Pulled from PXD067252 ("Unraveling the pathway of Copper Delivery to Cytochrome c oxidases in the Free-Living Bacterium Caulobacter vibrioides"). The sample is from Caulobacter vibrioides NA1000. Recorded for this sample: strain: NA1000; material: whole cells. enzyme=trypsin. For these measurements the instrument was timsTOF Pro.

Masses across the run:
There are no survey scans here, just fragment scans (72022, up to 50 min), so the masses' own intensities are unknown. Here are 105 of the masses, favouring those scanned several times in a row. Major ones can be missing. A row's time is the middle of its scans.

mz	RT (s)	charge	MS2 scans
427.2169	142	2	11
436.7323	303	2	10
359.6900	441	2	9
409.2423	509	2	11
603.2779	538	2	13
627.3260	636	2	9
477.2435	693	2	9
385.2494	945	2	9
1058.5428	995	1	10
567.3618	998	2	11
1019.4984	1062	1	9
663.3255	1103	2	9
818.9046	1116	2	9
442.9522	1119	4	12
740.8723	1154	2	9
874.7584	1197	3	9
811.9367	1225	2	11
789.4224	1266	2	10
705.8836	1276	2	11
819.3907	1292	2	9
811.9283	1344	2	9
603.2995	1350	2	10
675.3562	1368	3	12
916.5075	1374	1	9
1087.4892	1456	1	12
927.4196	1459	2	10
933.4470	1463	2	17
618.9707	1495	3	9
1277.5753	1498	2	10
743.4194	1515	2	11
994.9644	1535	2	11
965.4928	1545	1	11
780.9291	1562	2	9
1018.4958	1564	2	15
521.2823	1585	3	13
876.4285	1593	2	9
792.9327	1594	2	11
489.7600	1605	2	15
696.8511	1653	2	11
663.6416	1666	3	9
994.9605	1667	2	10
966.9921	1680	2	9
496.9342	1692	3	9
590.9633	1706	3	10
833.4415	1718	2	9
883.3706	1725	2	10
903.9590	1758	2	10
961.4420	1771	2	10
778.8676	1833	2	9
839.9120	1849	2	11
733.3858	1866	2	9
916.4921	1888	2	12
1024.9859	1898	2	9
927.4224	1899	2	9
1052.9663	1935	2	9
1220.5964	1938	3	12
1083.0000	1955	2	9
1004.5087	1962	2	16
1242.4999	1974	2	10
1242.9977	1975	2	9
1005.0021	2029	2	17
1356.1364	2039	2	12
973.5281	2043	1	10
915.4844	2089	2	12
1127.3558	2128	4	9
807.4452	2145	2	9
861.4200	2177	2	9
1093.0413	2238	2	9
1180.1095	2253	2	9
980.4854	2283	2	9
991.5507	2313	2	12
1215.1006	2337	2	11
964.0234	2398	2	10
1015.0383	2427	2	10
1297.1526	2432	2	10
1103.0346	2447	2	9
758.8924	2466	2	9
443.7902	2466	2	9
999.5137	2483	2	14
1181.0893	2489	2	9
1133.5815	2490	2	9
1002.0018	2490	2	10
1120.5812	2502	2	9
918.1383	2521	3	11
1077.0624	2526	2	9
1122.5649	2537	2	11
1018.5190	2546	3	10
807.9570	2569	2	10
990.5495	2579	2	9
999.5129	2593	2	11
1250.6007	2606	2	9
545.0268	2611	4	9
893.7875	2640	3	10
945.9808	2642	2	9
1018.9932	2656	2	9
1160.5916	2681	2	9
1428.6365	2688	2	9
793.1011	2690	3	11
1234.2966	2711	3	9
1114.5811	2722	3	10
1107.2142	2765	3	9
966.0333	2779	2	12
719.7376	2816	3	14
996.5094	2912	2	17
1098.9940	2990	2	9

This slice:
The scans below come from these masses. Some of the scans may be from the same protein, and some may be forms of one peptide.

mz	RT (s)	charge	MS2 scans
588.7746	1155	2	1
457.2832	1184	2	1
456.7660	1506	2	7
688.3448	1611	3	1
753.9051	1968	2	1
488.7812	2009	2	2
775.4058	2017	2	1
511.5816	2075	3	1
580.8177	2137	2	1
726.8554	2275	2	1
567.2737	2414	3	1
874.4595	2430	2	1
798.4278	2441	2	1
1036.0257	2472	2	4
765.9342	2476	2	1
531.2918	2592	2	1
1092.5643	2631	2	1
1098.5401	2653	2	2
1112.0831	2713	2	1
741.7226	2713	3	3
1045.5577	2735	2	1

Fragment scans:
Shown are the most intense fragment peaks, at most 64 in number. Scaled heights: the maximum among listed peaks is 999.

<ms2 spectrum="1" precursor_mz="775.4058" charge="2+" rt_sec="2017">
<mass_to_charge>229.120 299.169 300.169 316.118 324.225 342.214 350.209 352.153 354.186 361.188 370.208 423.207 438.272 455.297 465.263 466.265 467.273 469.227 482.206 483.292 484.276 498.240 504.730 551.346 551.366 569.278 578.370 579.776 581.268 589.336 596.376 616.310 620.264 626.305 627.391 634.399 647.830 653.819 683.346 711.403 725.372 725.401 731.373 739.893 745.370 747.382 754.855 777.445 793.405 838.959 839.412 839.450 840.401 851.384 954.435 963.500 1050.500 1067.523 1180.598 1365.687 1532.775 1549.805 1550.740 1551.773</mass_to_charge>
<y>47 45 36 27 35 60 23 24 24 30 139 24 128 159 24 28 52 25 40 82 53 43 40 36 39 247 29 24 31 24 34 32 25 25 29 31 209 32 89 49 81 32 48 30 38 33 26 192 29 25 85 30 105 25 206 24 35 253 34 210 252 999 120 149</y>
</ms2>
Marked peaks:
299.169 int(LAN)
342.214 a4
354.186 y7-H2O++
370.208 b4
455.297 a5
466.265 b5-NH3
483.292 b5
498.240 y4
569.278 y5
578.370 b6-H2O
596.376 b6
647.830 y12++
683.346 y13++
711.403 b7
725.372 y7
731.373 y14-NH3++
739.893 y14++
839.412 y8
954.435 y9
1050.500 y10-NH3
1067.523 y10
1180.598 y11
1365.687 y13
1549.805 precursor
Proposed sequence: ALANLIDNGVAHADR
Certainty: confident
Other contenders: -

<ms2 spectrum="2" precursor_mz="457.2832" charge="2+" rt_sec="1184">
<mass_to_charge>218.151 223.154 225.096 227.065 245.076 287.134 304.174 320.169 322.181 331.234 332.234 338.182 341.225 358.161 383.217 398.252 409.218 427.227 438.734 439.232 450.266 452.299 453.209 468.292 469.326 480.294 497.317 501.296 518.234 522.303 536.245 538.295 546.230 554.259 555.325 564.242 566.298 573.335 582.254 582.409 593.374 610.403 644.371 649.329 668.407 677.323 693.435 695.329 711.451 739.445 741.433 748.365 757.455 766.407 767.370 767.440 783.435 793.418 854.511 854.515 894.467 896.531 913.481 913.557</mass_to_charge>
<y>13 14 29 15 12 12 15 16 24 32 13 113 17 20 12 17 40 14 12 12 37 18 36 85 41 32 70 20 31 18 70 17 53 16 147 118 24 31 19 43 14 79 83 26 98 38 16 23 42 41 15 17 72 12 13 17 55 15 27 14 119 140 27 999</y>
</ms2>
Marked peaks:
287.134 y2-NH3
398.252 b4
469.326 a5
480.294 b5-NH3
497.317 b5
555.325 y5-H2O
573.335 y5
582.409 a6
593.374 b6-NH3
610.403 b6
644.371 y6
711.451 a7
739.445 b7
757.455 y7
913.557 precursor
Proposed sequence: RLAGVIER
Certainty: confident
Other contenders: -
Further peaks fit a co-eluting peptide: EDLSHLAK (2+, m/z 456.74): y2 218.151, b2 245.076, y3 331.234, b3 358.161, y4 468.292, b5 582.254, y6 668.407, y7 783.435

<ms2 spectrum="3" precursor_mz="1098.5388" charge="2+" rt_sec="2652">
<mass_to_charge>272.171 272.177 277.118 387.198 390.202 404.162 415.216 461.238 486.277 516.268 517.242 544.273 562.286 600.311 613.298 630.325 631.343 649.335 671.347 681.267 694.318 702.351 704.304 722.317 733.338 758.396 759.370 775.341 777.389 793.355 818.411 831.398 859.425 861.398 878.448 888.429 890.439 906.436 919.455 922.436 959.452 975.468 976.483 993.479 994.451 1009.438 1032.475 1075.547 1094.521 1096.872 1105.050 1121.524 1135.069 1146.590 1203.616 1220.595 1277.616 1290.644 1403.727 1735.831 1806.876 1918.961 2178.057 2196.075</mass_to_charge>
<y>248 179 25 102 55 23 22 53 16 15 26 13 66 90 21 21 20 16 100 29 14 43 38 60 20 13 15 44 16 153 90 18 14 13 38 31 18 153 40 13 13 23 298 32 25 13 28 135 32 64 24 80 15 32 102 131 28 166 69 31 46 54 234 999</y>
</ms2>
Marked peaks:
272.171 y2
277.118 b2
387.198 y3
390.202 b3
404.162 int(ATC(cam)A)
415.216 int(EIAT)
461.238 b4
544.273 b5-H2O
562.286 b5
600.311 y5
671.347 y6
694.318 a6
704.304 b6-H2O
722.317 b6
775.341 b7-H2O
793.355 b7
818.411 y7
859.425 y17-H2O++
878.448 a8
888.429 b8-H2O
906.436 b8
919.455 y8
959.452 y9-NH3
975.468 b9-H2O
976.483 y9
993.479 b9
1032.475 b10-H2O
1075.547 y10
1121.524 b11
1146.590 y11
1203.616 y12
1220.595 b12
1277.616 b13
1290.644 y13
1403.727 y14
1735.831 y17
1806.876 y18
2196.075 precursor
Proposed sequence: FEIATC(cam)AISGAVGTFANVDPR
Certainty: confident
Other contenders: -

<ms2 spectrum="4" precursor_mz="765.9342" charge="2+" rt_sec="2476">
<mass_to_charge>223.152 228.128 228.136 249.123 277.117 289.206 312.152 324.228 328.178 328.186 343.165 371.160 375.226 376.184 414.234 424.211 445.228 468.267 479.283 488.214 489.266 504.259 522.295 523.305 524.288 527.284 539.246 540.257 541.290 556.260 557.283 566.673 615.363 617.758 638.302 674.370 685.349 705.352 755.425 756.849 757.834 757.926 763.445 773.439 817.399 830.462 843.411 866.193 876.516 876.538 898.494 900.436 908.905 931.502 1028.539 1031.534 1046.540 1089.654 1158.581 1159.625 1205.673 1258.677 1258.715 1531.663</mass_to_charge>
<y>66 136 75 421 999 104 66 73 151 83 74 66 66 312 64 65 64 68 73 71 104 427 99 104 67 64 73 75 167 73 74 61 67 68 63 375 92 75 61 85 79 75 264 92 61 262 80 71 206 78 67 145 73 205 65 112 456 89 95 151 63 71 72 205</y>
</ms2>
Marked peaks:
228.136 b2
424.211 b4-H2O
522.295 y4
539.246 b6-NH3
638.302 b7-NH3
763.445 y6
876.538 y7
1089.654 y10
Proposed sequence: VQVDGGVLQIYALR
Certainty: fairly confident
Other contenders: -

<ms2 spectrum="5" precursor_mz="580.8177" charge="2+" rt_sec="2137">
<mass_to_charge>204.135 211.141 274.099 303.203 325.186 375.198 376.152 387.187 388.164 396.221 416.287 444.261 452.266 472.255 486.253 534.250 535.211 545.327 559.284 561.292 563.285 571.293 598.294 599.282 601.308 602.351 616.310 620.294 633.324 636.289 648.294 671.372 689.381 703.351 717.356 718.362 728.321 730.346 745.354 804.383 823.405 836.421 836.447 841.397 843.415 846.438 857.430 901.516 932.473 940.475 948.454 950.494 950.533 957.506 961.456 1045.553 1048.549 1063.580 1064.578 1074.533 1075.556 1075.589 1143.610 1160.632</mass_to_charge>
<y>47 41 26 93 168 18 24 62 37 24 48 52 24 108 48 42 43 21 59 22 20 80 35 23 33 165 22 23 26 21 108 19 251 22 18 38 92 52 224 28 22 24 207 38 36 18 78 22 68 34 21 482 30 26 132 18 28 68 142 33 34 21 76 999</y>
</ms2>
Marked peaks: no assignments
Proposed sequence: unknown

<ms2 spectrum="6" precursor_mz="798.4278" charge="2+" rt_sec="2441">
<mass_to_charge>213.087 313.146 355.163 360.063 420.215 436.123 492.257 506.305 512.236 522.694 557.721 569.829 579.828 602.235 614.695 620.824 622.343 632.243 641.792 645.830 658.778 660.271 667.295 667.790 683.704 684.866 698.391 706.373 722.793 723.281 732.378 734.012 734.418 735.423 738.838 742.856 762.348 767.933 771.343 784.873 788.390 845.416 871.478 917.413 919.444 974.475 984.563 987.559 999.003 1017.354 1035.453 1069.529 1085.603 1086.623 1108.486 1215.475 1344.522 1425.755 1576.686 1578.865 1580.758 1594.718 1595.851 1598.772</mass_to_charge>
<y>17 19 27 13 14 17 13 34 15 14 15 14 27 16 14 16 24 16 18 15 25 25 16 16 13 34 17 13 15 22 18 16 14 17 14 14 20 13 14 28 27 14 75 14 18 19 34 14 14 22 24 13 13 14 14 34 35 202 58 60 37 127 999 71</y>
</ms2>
Marked peaks:
506.305 y4
569.829 y10-H2O++
645.830 b13-H2O++
684.866 y12++
734.418 y6
871.478 y7
984.563 y8
1085.603 y9
1425.755 y13
1595.851 precursor
Proposed sequence: GIGPDATIHLDFALR
Certainty: confident
Other contenders: -

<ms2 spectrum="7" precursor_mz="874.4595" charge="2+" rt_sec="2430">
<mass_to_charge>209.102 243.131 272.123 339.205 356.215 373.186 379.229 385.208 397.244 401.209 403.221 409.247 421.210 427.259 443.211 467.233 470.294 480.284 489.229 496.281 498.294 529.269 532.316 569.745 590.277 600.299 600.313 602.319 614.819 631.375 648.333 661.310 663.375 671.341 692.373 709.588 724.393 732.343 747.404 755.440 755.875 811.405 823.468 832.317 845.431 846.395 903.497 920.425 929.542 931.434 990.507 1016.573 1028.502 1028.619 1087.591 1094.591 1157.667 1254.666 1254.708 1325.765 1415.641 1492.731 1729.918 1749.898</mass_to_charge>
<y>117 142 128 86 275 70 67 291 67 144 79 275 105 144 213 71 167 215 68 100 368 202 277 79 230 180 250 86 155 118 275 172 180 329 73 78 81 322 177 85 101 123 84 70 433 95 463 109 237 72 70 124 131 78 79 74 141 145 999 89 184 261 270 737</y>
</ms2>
Marked peaks:
209.102 b2
443.211 b4
590.277 b5
648.333 y6
661.310 b6
732.343 b7
747.404 y7
845.431 b8
903.497 y9
1016.573 y10
1087.591 y11
Proposed sequence: HAAYFAALGVVASSVER
Certainty: confident
Other contenders: -

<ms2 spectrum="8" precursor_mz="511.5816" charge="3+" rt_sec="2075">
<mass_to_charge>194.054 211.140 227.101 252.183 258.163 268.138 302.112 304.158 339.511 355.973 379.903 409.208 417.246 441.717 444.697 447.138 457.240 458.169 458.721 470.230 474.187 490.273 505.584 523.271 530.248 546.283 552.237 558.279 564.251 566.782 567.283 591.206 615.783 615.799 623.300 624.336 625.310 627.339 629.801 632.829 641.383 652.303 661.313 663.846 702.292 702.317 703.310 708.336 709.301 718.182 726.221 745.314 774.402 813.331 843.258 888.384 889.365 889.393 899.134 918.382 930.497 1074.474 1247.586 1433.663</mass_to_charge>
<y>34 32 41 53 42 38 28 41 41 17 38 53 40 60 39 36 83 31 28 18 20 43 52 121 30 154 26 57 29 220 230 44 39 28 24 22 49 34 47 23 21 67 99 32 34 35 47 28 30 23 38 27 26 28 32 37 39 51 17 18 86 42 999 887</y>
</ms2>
Marked peaks:
258.163 a2
302.112 int(WD)
304.158 y2
417.246 y3
457.240 y7-NH3++
505.584 precursor-H2O+++
523.271 y8++
546.283 y4
558.279 y9-NH3++
566.782 y9++
567.283 y9++ isotope
615.783 y10-NH3++
661.313 y5
708.336 y11-H2O++
774.402 y6
930.497 y7
1247.586 y10
1433.663 y11
Proposed sequence: VWDSDRIDEIER
Certainty: confident
Other contenders: -

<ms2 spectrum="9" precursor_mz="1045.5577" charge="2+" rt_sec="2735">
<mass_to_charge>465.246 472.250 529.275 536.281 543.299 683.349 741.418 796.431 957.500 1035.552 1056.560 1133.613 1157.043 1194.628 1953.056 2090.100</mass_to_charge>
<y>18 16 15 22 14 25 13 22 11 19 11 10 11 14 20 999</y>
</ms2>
Marked peaks:
465.246 b4
472.250 y4
529.275 y5
536.281 b5
683.349 b6
741.418 y7
796.431 b7
957.500 y9
1056.560 y10
1133.613 b10
1953.056 y18
2090.100 precursor
Proposed sequence: HDVIAFLTHVSEIVGPEAR
Certainty: fairly confident
Other contenders: -

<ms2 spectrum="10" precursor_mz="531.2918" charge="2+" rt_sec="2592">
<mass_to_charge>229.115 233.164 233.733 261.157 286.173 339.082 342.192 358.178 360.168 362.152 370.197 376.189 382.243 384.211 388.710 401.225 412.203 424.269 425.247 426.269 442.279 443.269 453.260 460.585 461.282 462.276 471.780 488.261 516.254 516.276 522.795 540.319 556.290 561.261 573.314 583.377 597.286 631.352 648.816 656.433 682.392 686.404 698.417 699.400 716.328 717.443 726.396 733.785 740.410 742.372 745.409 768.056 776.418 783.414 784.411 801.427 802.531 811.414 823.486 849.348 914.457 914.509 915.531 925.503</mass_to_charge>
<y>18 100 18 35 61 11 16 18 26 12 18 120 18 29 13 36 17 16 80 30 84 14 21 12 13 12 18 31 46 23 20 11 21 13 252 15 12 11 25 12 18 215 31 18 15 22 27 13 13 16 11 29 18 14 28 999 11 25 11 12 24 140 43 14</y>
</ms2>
Marked peaks:
233.164 a2
261.157 b2
286.173 y3
358.178 b3-H2O
376.189 b3
388.710 b6++
401.225 y7++
424.269 y4-H2O
425.247 y4-NH3
442.279 y4
556.290 y5-NH3
573.314 y5
686.404 y6
776.418 b6
783.414 y7-H2O
784.411 y7-NH3
801.427 y7
914.509 y8
Proposed sequence: FLDLMRPLG
Certainty: confident
Other contenders: -

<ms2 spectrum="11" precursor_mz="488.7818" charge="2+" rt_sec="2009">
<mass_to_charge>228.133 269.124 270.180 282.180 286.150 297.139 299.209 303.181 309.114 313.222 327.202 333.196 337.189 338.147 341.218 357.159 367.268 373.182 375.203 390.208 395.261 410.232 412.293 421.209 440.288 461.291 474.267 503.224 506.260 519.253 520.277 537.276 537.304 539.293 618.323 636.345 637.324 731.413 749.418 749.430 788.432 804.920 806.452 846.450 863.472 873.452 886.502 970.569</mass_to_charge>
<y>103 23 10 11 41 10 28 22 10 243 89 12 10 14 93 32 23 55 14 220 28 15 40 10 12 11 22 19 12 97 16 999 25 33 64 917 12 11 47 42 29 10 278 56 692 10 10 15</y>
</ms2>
Marked peaks:
228.133 b3
270.180 int(GLV)
286.150 y2-NH3
303.181 y2
313.222 a4
327.202 int(GGLV)
341.218 b4
373.182 y3-NH3
390.208 y3
412.293 a5
440.288 b5
537.276 y4
636.345 y5
731.413 y6-H2O
749.430 y6
788.432 y7-H2O
806.452 y7
846.450 y8-NH3
863.472 y8
Proposed sequence: LGGLVFSQR
Certainty: confident
Other contenders: -

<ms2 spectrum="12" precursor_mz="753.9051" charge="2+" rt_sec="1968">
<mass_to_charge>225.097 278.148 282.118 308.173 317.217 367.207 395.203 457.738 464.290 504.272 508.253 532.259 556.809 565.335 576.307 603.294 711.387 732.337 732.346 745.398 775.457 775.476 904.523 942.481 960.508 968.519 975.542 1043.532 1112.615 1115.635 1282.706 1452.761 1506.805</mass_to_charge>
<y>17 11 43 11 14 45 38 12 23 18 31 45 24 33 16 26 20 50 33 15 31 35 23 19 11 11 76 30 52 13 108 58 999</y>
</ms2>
Marked peaks:
225.097 b2
282.118 b3
308.173 int(HGI)
317.217 y3
367.207 a4
395.203 b4
464.290 y4
532.259 b5
556.809 y10++
565.335 y5
603.294 b6
732.346 b7
745.398 precursor-NH3++
775.476 y7
904.523 y8
942.481 b9
975.542 y9
1043.532 b10
1112.615 y10
1282.706 y12
1506.805 precursor
Proposed sequence: SHGIHAEPITFGLK
Certainty: confident
Other contenders: -

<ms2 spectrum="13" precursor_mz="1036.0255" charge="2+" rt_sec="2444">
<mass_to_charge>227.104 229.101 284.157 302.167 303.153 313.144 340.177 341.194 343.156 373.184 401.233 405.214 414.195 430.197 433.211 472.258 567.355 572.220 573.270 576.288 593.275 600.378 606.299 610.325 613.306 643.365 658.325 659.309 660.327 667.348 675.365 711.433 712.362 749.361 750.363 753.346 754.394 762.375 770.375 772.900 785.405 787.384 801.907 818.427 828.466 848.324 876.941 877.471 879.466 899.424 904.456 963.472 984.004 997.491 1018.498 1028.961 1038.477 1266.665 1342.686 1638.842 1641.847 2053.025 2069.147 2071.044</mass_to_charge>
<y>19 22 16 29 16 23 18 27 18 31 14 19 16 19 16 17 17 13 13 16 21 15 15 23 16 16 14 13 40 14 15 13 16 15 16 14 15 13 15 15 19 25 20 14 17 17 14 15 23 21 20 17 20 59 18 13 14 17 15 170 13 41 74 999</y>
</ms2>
Marked peaks: no assignments
Proposed sequence: unknown

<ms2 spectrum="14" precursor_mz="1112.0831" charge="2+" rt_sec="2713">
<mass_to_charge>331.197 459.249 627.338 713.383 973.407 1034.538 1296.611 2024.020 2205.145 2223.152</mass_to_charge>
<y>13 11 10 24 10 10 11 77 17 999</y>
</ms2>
Marked peaks:
331.197 y3
459.249 y5
713.383 b7
1034.538 y10
2024.020 y19
2223.152 precursor
Proposed sequence: AKPVDTTLESFVFEISGAPSK
Certainty: fairly confident
Other contenders: -

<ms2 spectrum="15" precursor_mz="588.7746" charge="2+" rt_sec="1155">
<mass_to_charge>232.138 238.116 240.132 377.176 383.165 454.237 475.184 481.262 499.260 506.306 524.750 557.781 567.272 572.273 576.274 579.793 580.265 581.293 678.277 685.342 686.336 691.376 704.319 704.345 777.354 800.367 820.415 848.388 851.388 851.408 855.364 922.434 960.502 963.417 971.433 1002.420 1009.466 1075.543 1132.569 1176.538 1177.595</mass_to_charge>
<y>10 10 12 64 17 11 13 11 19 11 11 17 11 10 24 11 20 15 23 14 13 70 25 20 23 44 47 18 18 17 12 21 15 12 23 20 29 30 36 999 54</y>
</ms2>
Marked peaks:
377.176 y3
383.165 b4-NH3
475.184 y4-NH3
499.260 b5
580.265 precursor-NH3++
678.277 y5
685.342 b6
777.354 y6
800.367 b7
848.388 y7
963.417 y8
1002.420 b9
1176.538 precursor
Proposed sequence: GRDAVWDSDR
Certainty: confident
Other contenders: -

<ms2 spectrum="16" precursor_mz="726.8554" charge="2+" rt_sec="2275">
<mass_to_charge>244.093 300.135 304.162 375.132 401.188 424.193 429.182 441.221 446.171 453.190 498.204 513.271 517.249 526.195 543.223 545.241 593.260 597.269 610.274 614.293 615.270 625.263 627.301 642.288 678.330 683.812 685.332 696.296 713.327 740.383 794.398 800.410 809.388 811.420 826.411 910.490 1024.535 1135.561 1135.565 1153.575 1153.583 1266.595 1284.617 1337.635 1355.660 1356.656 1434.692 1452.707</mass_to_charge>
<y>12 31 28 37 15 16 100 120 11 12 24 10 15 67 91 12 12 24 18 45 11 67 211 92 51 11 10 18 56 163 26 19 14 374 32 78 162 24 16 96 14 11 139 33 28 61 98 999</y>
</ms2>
Marked peaks:
244.093 int(EN)
300.135 b3
304.162 y2
375.132 int(MEN)
401.188 a4
424.193 y3-NH3
429.182 b4
441.221 y3
446.171 int(AMEN)
453.190 int(WHE)
526.195 b5-NH3
543.223 b5
610.274 y4-NH3
614.293 a6
625.263 b6-NH3
627.301 y4
642.288 b6
678.330 y11++
685.332 a7
696.296 b7-NH3
713.327 b7
740.383 y5
794.398 y6-NH3
809.388 b8-NH3
811.420 y6
826.411 b8
910.490 y7
1024.535 y8
1135.565 y9-H2O
1153.575 y9
1266.595 y10-H2O
1284.617 y10
1337.635 y11-H2O
1355.660 y11
1452.707 precursor
Proposed sequence: PAMENVALWHER
Certainty: confident
Other contenders: -

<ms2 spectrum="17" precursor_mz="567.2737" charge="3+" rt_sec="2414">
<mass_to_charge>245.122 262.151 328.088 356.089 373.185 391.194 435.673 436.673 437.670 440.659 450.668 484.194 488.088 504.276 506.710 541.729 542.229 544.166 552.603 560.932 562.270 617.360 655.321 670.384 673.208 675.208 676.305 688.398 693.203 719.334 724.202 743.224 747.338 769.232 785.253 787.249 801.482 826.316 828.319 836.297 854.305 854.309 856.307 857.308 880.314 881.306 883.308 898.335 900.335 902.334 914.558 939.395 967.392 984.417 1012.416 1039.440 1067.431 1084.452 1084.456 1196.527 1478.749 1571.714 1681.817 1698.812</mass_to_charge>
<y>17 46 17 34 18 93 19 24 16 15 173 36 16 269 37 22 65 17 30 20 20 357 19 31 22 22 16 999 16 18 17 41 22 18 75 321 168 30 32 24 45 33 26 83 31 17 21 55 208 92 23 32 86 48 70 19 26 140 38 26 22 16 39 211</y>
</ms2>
Marked peaks: no assignments
Proposed sequence: no reliable match

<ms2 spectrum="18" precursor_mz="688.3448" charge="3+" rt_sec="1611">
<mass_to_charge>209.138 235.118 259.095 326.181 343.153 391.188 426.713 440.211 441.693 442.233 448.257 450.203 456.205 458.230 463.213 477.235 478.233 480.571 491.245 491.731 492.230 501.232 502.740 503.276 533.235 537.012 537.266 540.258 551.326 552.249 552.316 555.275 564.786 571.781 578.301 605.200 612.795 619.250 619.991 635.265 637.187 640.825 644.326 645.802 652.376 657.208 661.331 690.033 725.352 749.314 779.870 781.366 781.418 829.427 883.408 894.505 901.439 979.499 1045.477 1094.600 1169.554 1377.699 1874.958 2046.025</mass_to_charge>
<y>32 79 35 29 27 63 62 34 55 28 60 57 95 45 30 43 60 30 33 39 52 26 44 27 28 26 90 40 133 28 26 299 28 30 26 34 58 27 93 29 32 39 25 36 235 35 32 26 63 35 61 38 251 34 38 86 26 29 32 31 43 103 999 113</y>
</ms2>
Marked peaks:
235.118 int(PH)
503.276 y9-H2O++
551.326 y5
555.275 int(PDDKV)
652.376 y6
725.352 b7-H2O
781.418 y7
894.505 y8
979.499 y18-H2O++
1094.600 y10
1169.554 b11
1874.958 y17
Proposed sequence: STPDDKVPEAEIETPHVAK
Certainty: fairly confident
Other contenders: -

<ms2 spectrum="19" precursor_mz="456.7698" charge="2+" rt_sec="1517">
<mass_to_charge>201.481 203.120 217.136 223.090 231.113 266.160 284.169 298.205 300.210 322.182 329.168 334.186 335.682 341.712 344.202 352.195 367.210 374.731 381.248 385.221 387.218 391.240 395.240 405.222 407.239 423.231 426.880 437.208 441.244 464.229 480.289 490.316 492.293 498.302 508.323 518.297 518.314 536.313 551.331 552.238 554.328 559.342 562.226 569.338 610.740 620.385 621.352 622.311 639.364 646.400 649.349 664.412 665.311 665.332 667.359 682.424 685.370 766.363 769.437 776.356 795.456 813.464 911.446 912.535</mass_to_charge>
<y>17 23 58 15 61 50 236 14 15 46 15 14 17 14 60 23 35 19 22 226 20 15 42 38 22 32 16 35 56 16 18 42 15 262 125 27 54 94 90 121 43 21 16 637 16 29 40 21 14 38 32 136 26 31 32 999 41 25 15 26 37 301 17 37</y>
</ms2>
Marked peaks:
203.120 a2
231.113 b2
266.160 y2-H2O
284.169 y2
334.186 int(LTH-H2O)
341.712 y6++
344.202 b3
352.195 int(LTH)
367.210 y3-H2O
385.221 y3
407.239 y7++
423.231 int(ALTH)
480.289 y4-H2O
498.302 y4
551.331 y5-H2O
569.338 y5
664.412 y6-H2O
682.424 y6
795.456 y7-H2O
813.464 y7
912.535 precursor
Proposed sequence: VMLALTHK
Certainty: confident
Other contenders: -

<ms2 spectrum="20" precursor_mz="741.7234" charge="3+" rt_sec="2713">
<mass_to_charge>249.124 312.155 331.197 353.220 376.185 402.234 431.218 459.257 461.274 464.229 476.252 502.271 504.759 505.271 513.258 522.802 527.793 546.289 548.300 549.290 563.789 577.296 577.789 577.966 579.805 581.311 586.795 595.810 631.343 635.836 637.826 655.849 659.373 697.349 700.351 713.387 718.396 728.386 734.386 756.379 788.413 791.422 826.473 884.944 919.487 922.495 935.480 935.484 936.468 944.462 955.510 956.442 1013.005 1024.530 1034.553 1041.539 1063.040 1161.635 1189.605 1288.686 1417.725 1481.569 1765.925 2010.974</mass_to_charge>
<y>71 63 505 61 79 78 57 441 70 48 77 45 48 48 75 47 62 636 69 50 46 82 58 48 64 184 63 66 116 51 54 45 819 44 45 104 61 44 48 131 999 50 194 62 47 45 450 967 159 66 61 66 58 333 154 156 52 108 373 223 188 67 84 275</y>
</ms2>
Same neutral mass as scan 14, in a different charge state and at about the same time. Recurring here: scan 14's b7, y3, y5 and y10.
Marked peaks:
312.155 int(PVD)
331.197 y3
376.185 int(VFE)
402.234 y4
459.257 y5
513.258 b10-NH3++
546.289 y6
586.795 b11-NH3++
635.836 b12-H2O++
659.373 y7
713.387 b7
788.413 y8
826.473 b8
935.484 y9
955.510 b9
1024.530 b10-H2O
1034.553 y10
1189.605 b11
1288.686 b12
1417.725 b13-H2O
Proposed sequence: AKPVDTTLESFVFEISGAPSK
Certainty: confident
Other contenders: -

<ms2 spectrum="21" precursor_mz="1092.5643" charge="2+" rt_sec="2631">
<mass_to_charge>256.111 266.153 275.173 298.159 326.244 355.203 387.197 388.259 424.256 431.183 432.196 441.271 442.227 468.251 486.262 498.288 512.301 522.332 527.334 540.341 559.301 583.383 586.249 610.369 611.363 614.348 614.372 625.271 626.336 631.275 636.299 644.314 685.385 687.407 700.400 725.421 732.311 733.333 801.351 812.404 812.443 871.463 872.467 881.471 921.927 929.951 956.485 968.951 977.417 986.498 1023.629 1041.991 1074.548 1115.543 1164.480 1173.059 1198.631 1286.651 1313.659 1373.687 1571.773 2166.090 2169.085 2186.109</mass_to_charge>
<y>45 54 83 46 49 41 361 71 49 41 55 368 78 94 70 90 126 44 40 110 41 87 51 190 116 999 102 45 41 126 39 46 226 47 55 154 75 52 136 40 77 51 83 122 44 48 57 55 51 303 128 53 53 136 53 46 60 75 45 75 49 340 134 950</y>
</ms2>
Marked peaks:
275.173 y2
326.244 b3
388.259 y3
441.271 b4
522.332 b5-H2O
540.341 b5
614.348 y5
685.385 y6
725.421 b7
812.443 b8
871.463 y7
881.471 b9-H2O
929.951 y17++
986.498 y8
1115.543 y9
1198.631 b12
1313.659 b13
Proposed sequence: LVLDVANSSGLEDWAPELQK
Certainty: confident
Other contenders: -

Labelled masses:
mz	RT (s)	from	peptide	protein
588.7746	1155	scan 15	GRDAVWDSDR	Adenylosuccinate lyase (A0A0H3CCG5)
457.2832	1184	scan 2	RLAGVIER	Adenylosuccinate lyase (A0A0H3CCG5)
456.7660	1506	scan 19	VMLALTHK	Adenylosuccinate lyase (A0A0H3CCG5)
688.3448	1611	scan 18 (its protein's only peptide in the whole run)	STPDDKVPEAEIETPHVAK	Uncharacterized protein (A0A0H3C372) (rests on one peptide)
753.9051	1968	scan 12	SHGIHAEPITFGLK	Adenylosuccinate lyase (A0A0H3CCG5)
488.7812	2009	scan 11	LGGLVFSQR	Adenylosuccinate lyase (A0A0H3CCG5)
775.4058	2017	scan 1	ALANLIDNGVAHADR	histidine kinase (A0A0H3CDR0)
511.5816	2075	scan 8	VWDSDRIDEIER	Adenylosuccinate lyase (A0A0H3CCG5)
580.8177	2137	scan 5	unknown	-
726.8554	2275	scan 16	PAMENVALWHER	Adenylosuccinate lyase (A0A0H3CCG5)
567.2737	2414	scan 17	unknown	-
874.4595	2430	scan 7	HAAYFAALGVVASSVER	Adenylosuccinate lyase (A0A0H3CCG5)
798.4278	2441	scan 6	GIGPDATIHLDFALR	Adenylosuccinate lyase (A0A0H3CCG5)
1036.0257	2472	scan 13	unknown	-
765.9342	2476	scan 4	VQVDGGVLQIYALR	histidine kinase (A0A0H3CDR0)
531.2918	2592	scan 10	FLDLMRPLG	Acetolactate synthase small subunit (A0A0H3CBE5)
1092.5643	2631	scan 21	LVLDVANSSGLEDWAPELQK	GntR-family transcriptional regulator (A0A0H3CAL5)
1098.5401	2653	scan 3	FEIATC(cam)AISGAVGTFANVDPR	Adenylosuccinate lyase (A0A0H3CCG5)
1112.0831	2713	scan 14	AKPVDTTLESFVFEISGAPSK	Acetolactate synthase small subunit (A0A0H3CBE5)
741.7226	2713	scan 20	AKPVDTTLESFVFEISGAPSK	Acetolactate synthase small subunit (A0A0H3CBE5)
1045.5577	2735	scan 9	HDVIAFLTHVSEIVGPEAR	Adenylosuccinate lyase (A0A0H3CCG5)

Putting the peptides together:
- Scans 1 and 4: 2 peptides of histidine kinase (CCNA_03027, A0A0H3CDR0). These scans cover residues 145-158 and 345-359 of its 445 residues.
- Scans 2, 3, 6, 7, 8, 9, 11, 12, 15, 16 and 19: 11 peptides of Adenylosuccinate lyase (CCNA_02572, A0A0H3CCG5). These scans cover residues 52-67, 71-89, 143-156, 176-196, 222-238, 293-304, 314-336 and 351-367 of its 436 residues.
- Scans 10, 14 and 20: 2 peptides of Acetolactate synthase small subunit (CCNA_02186, A0A0H3CBE5). These scans cover residues 134-154 and 158-166 of its 185 residues.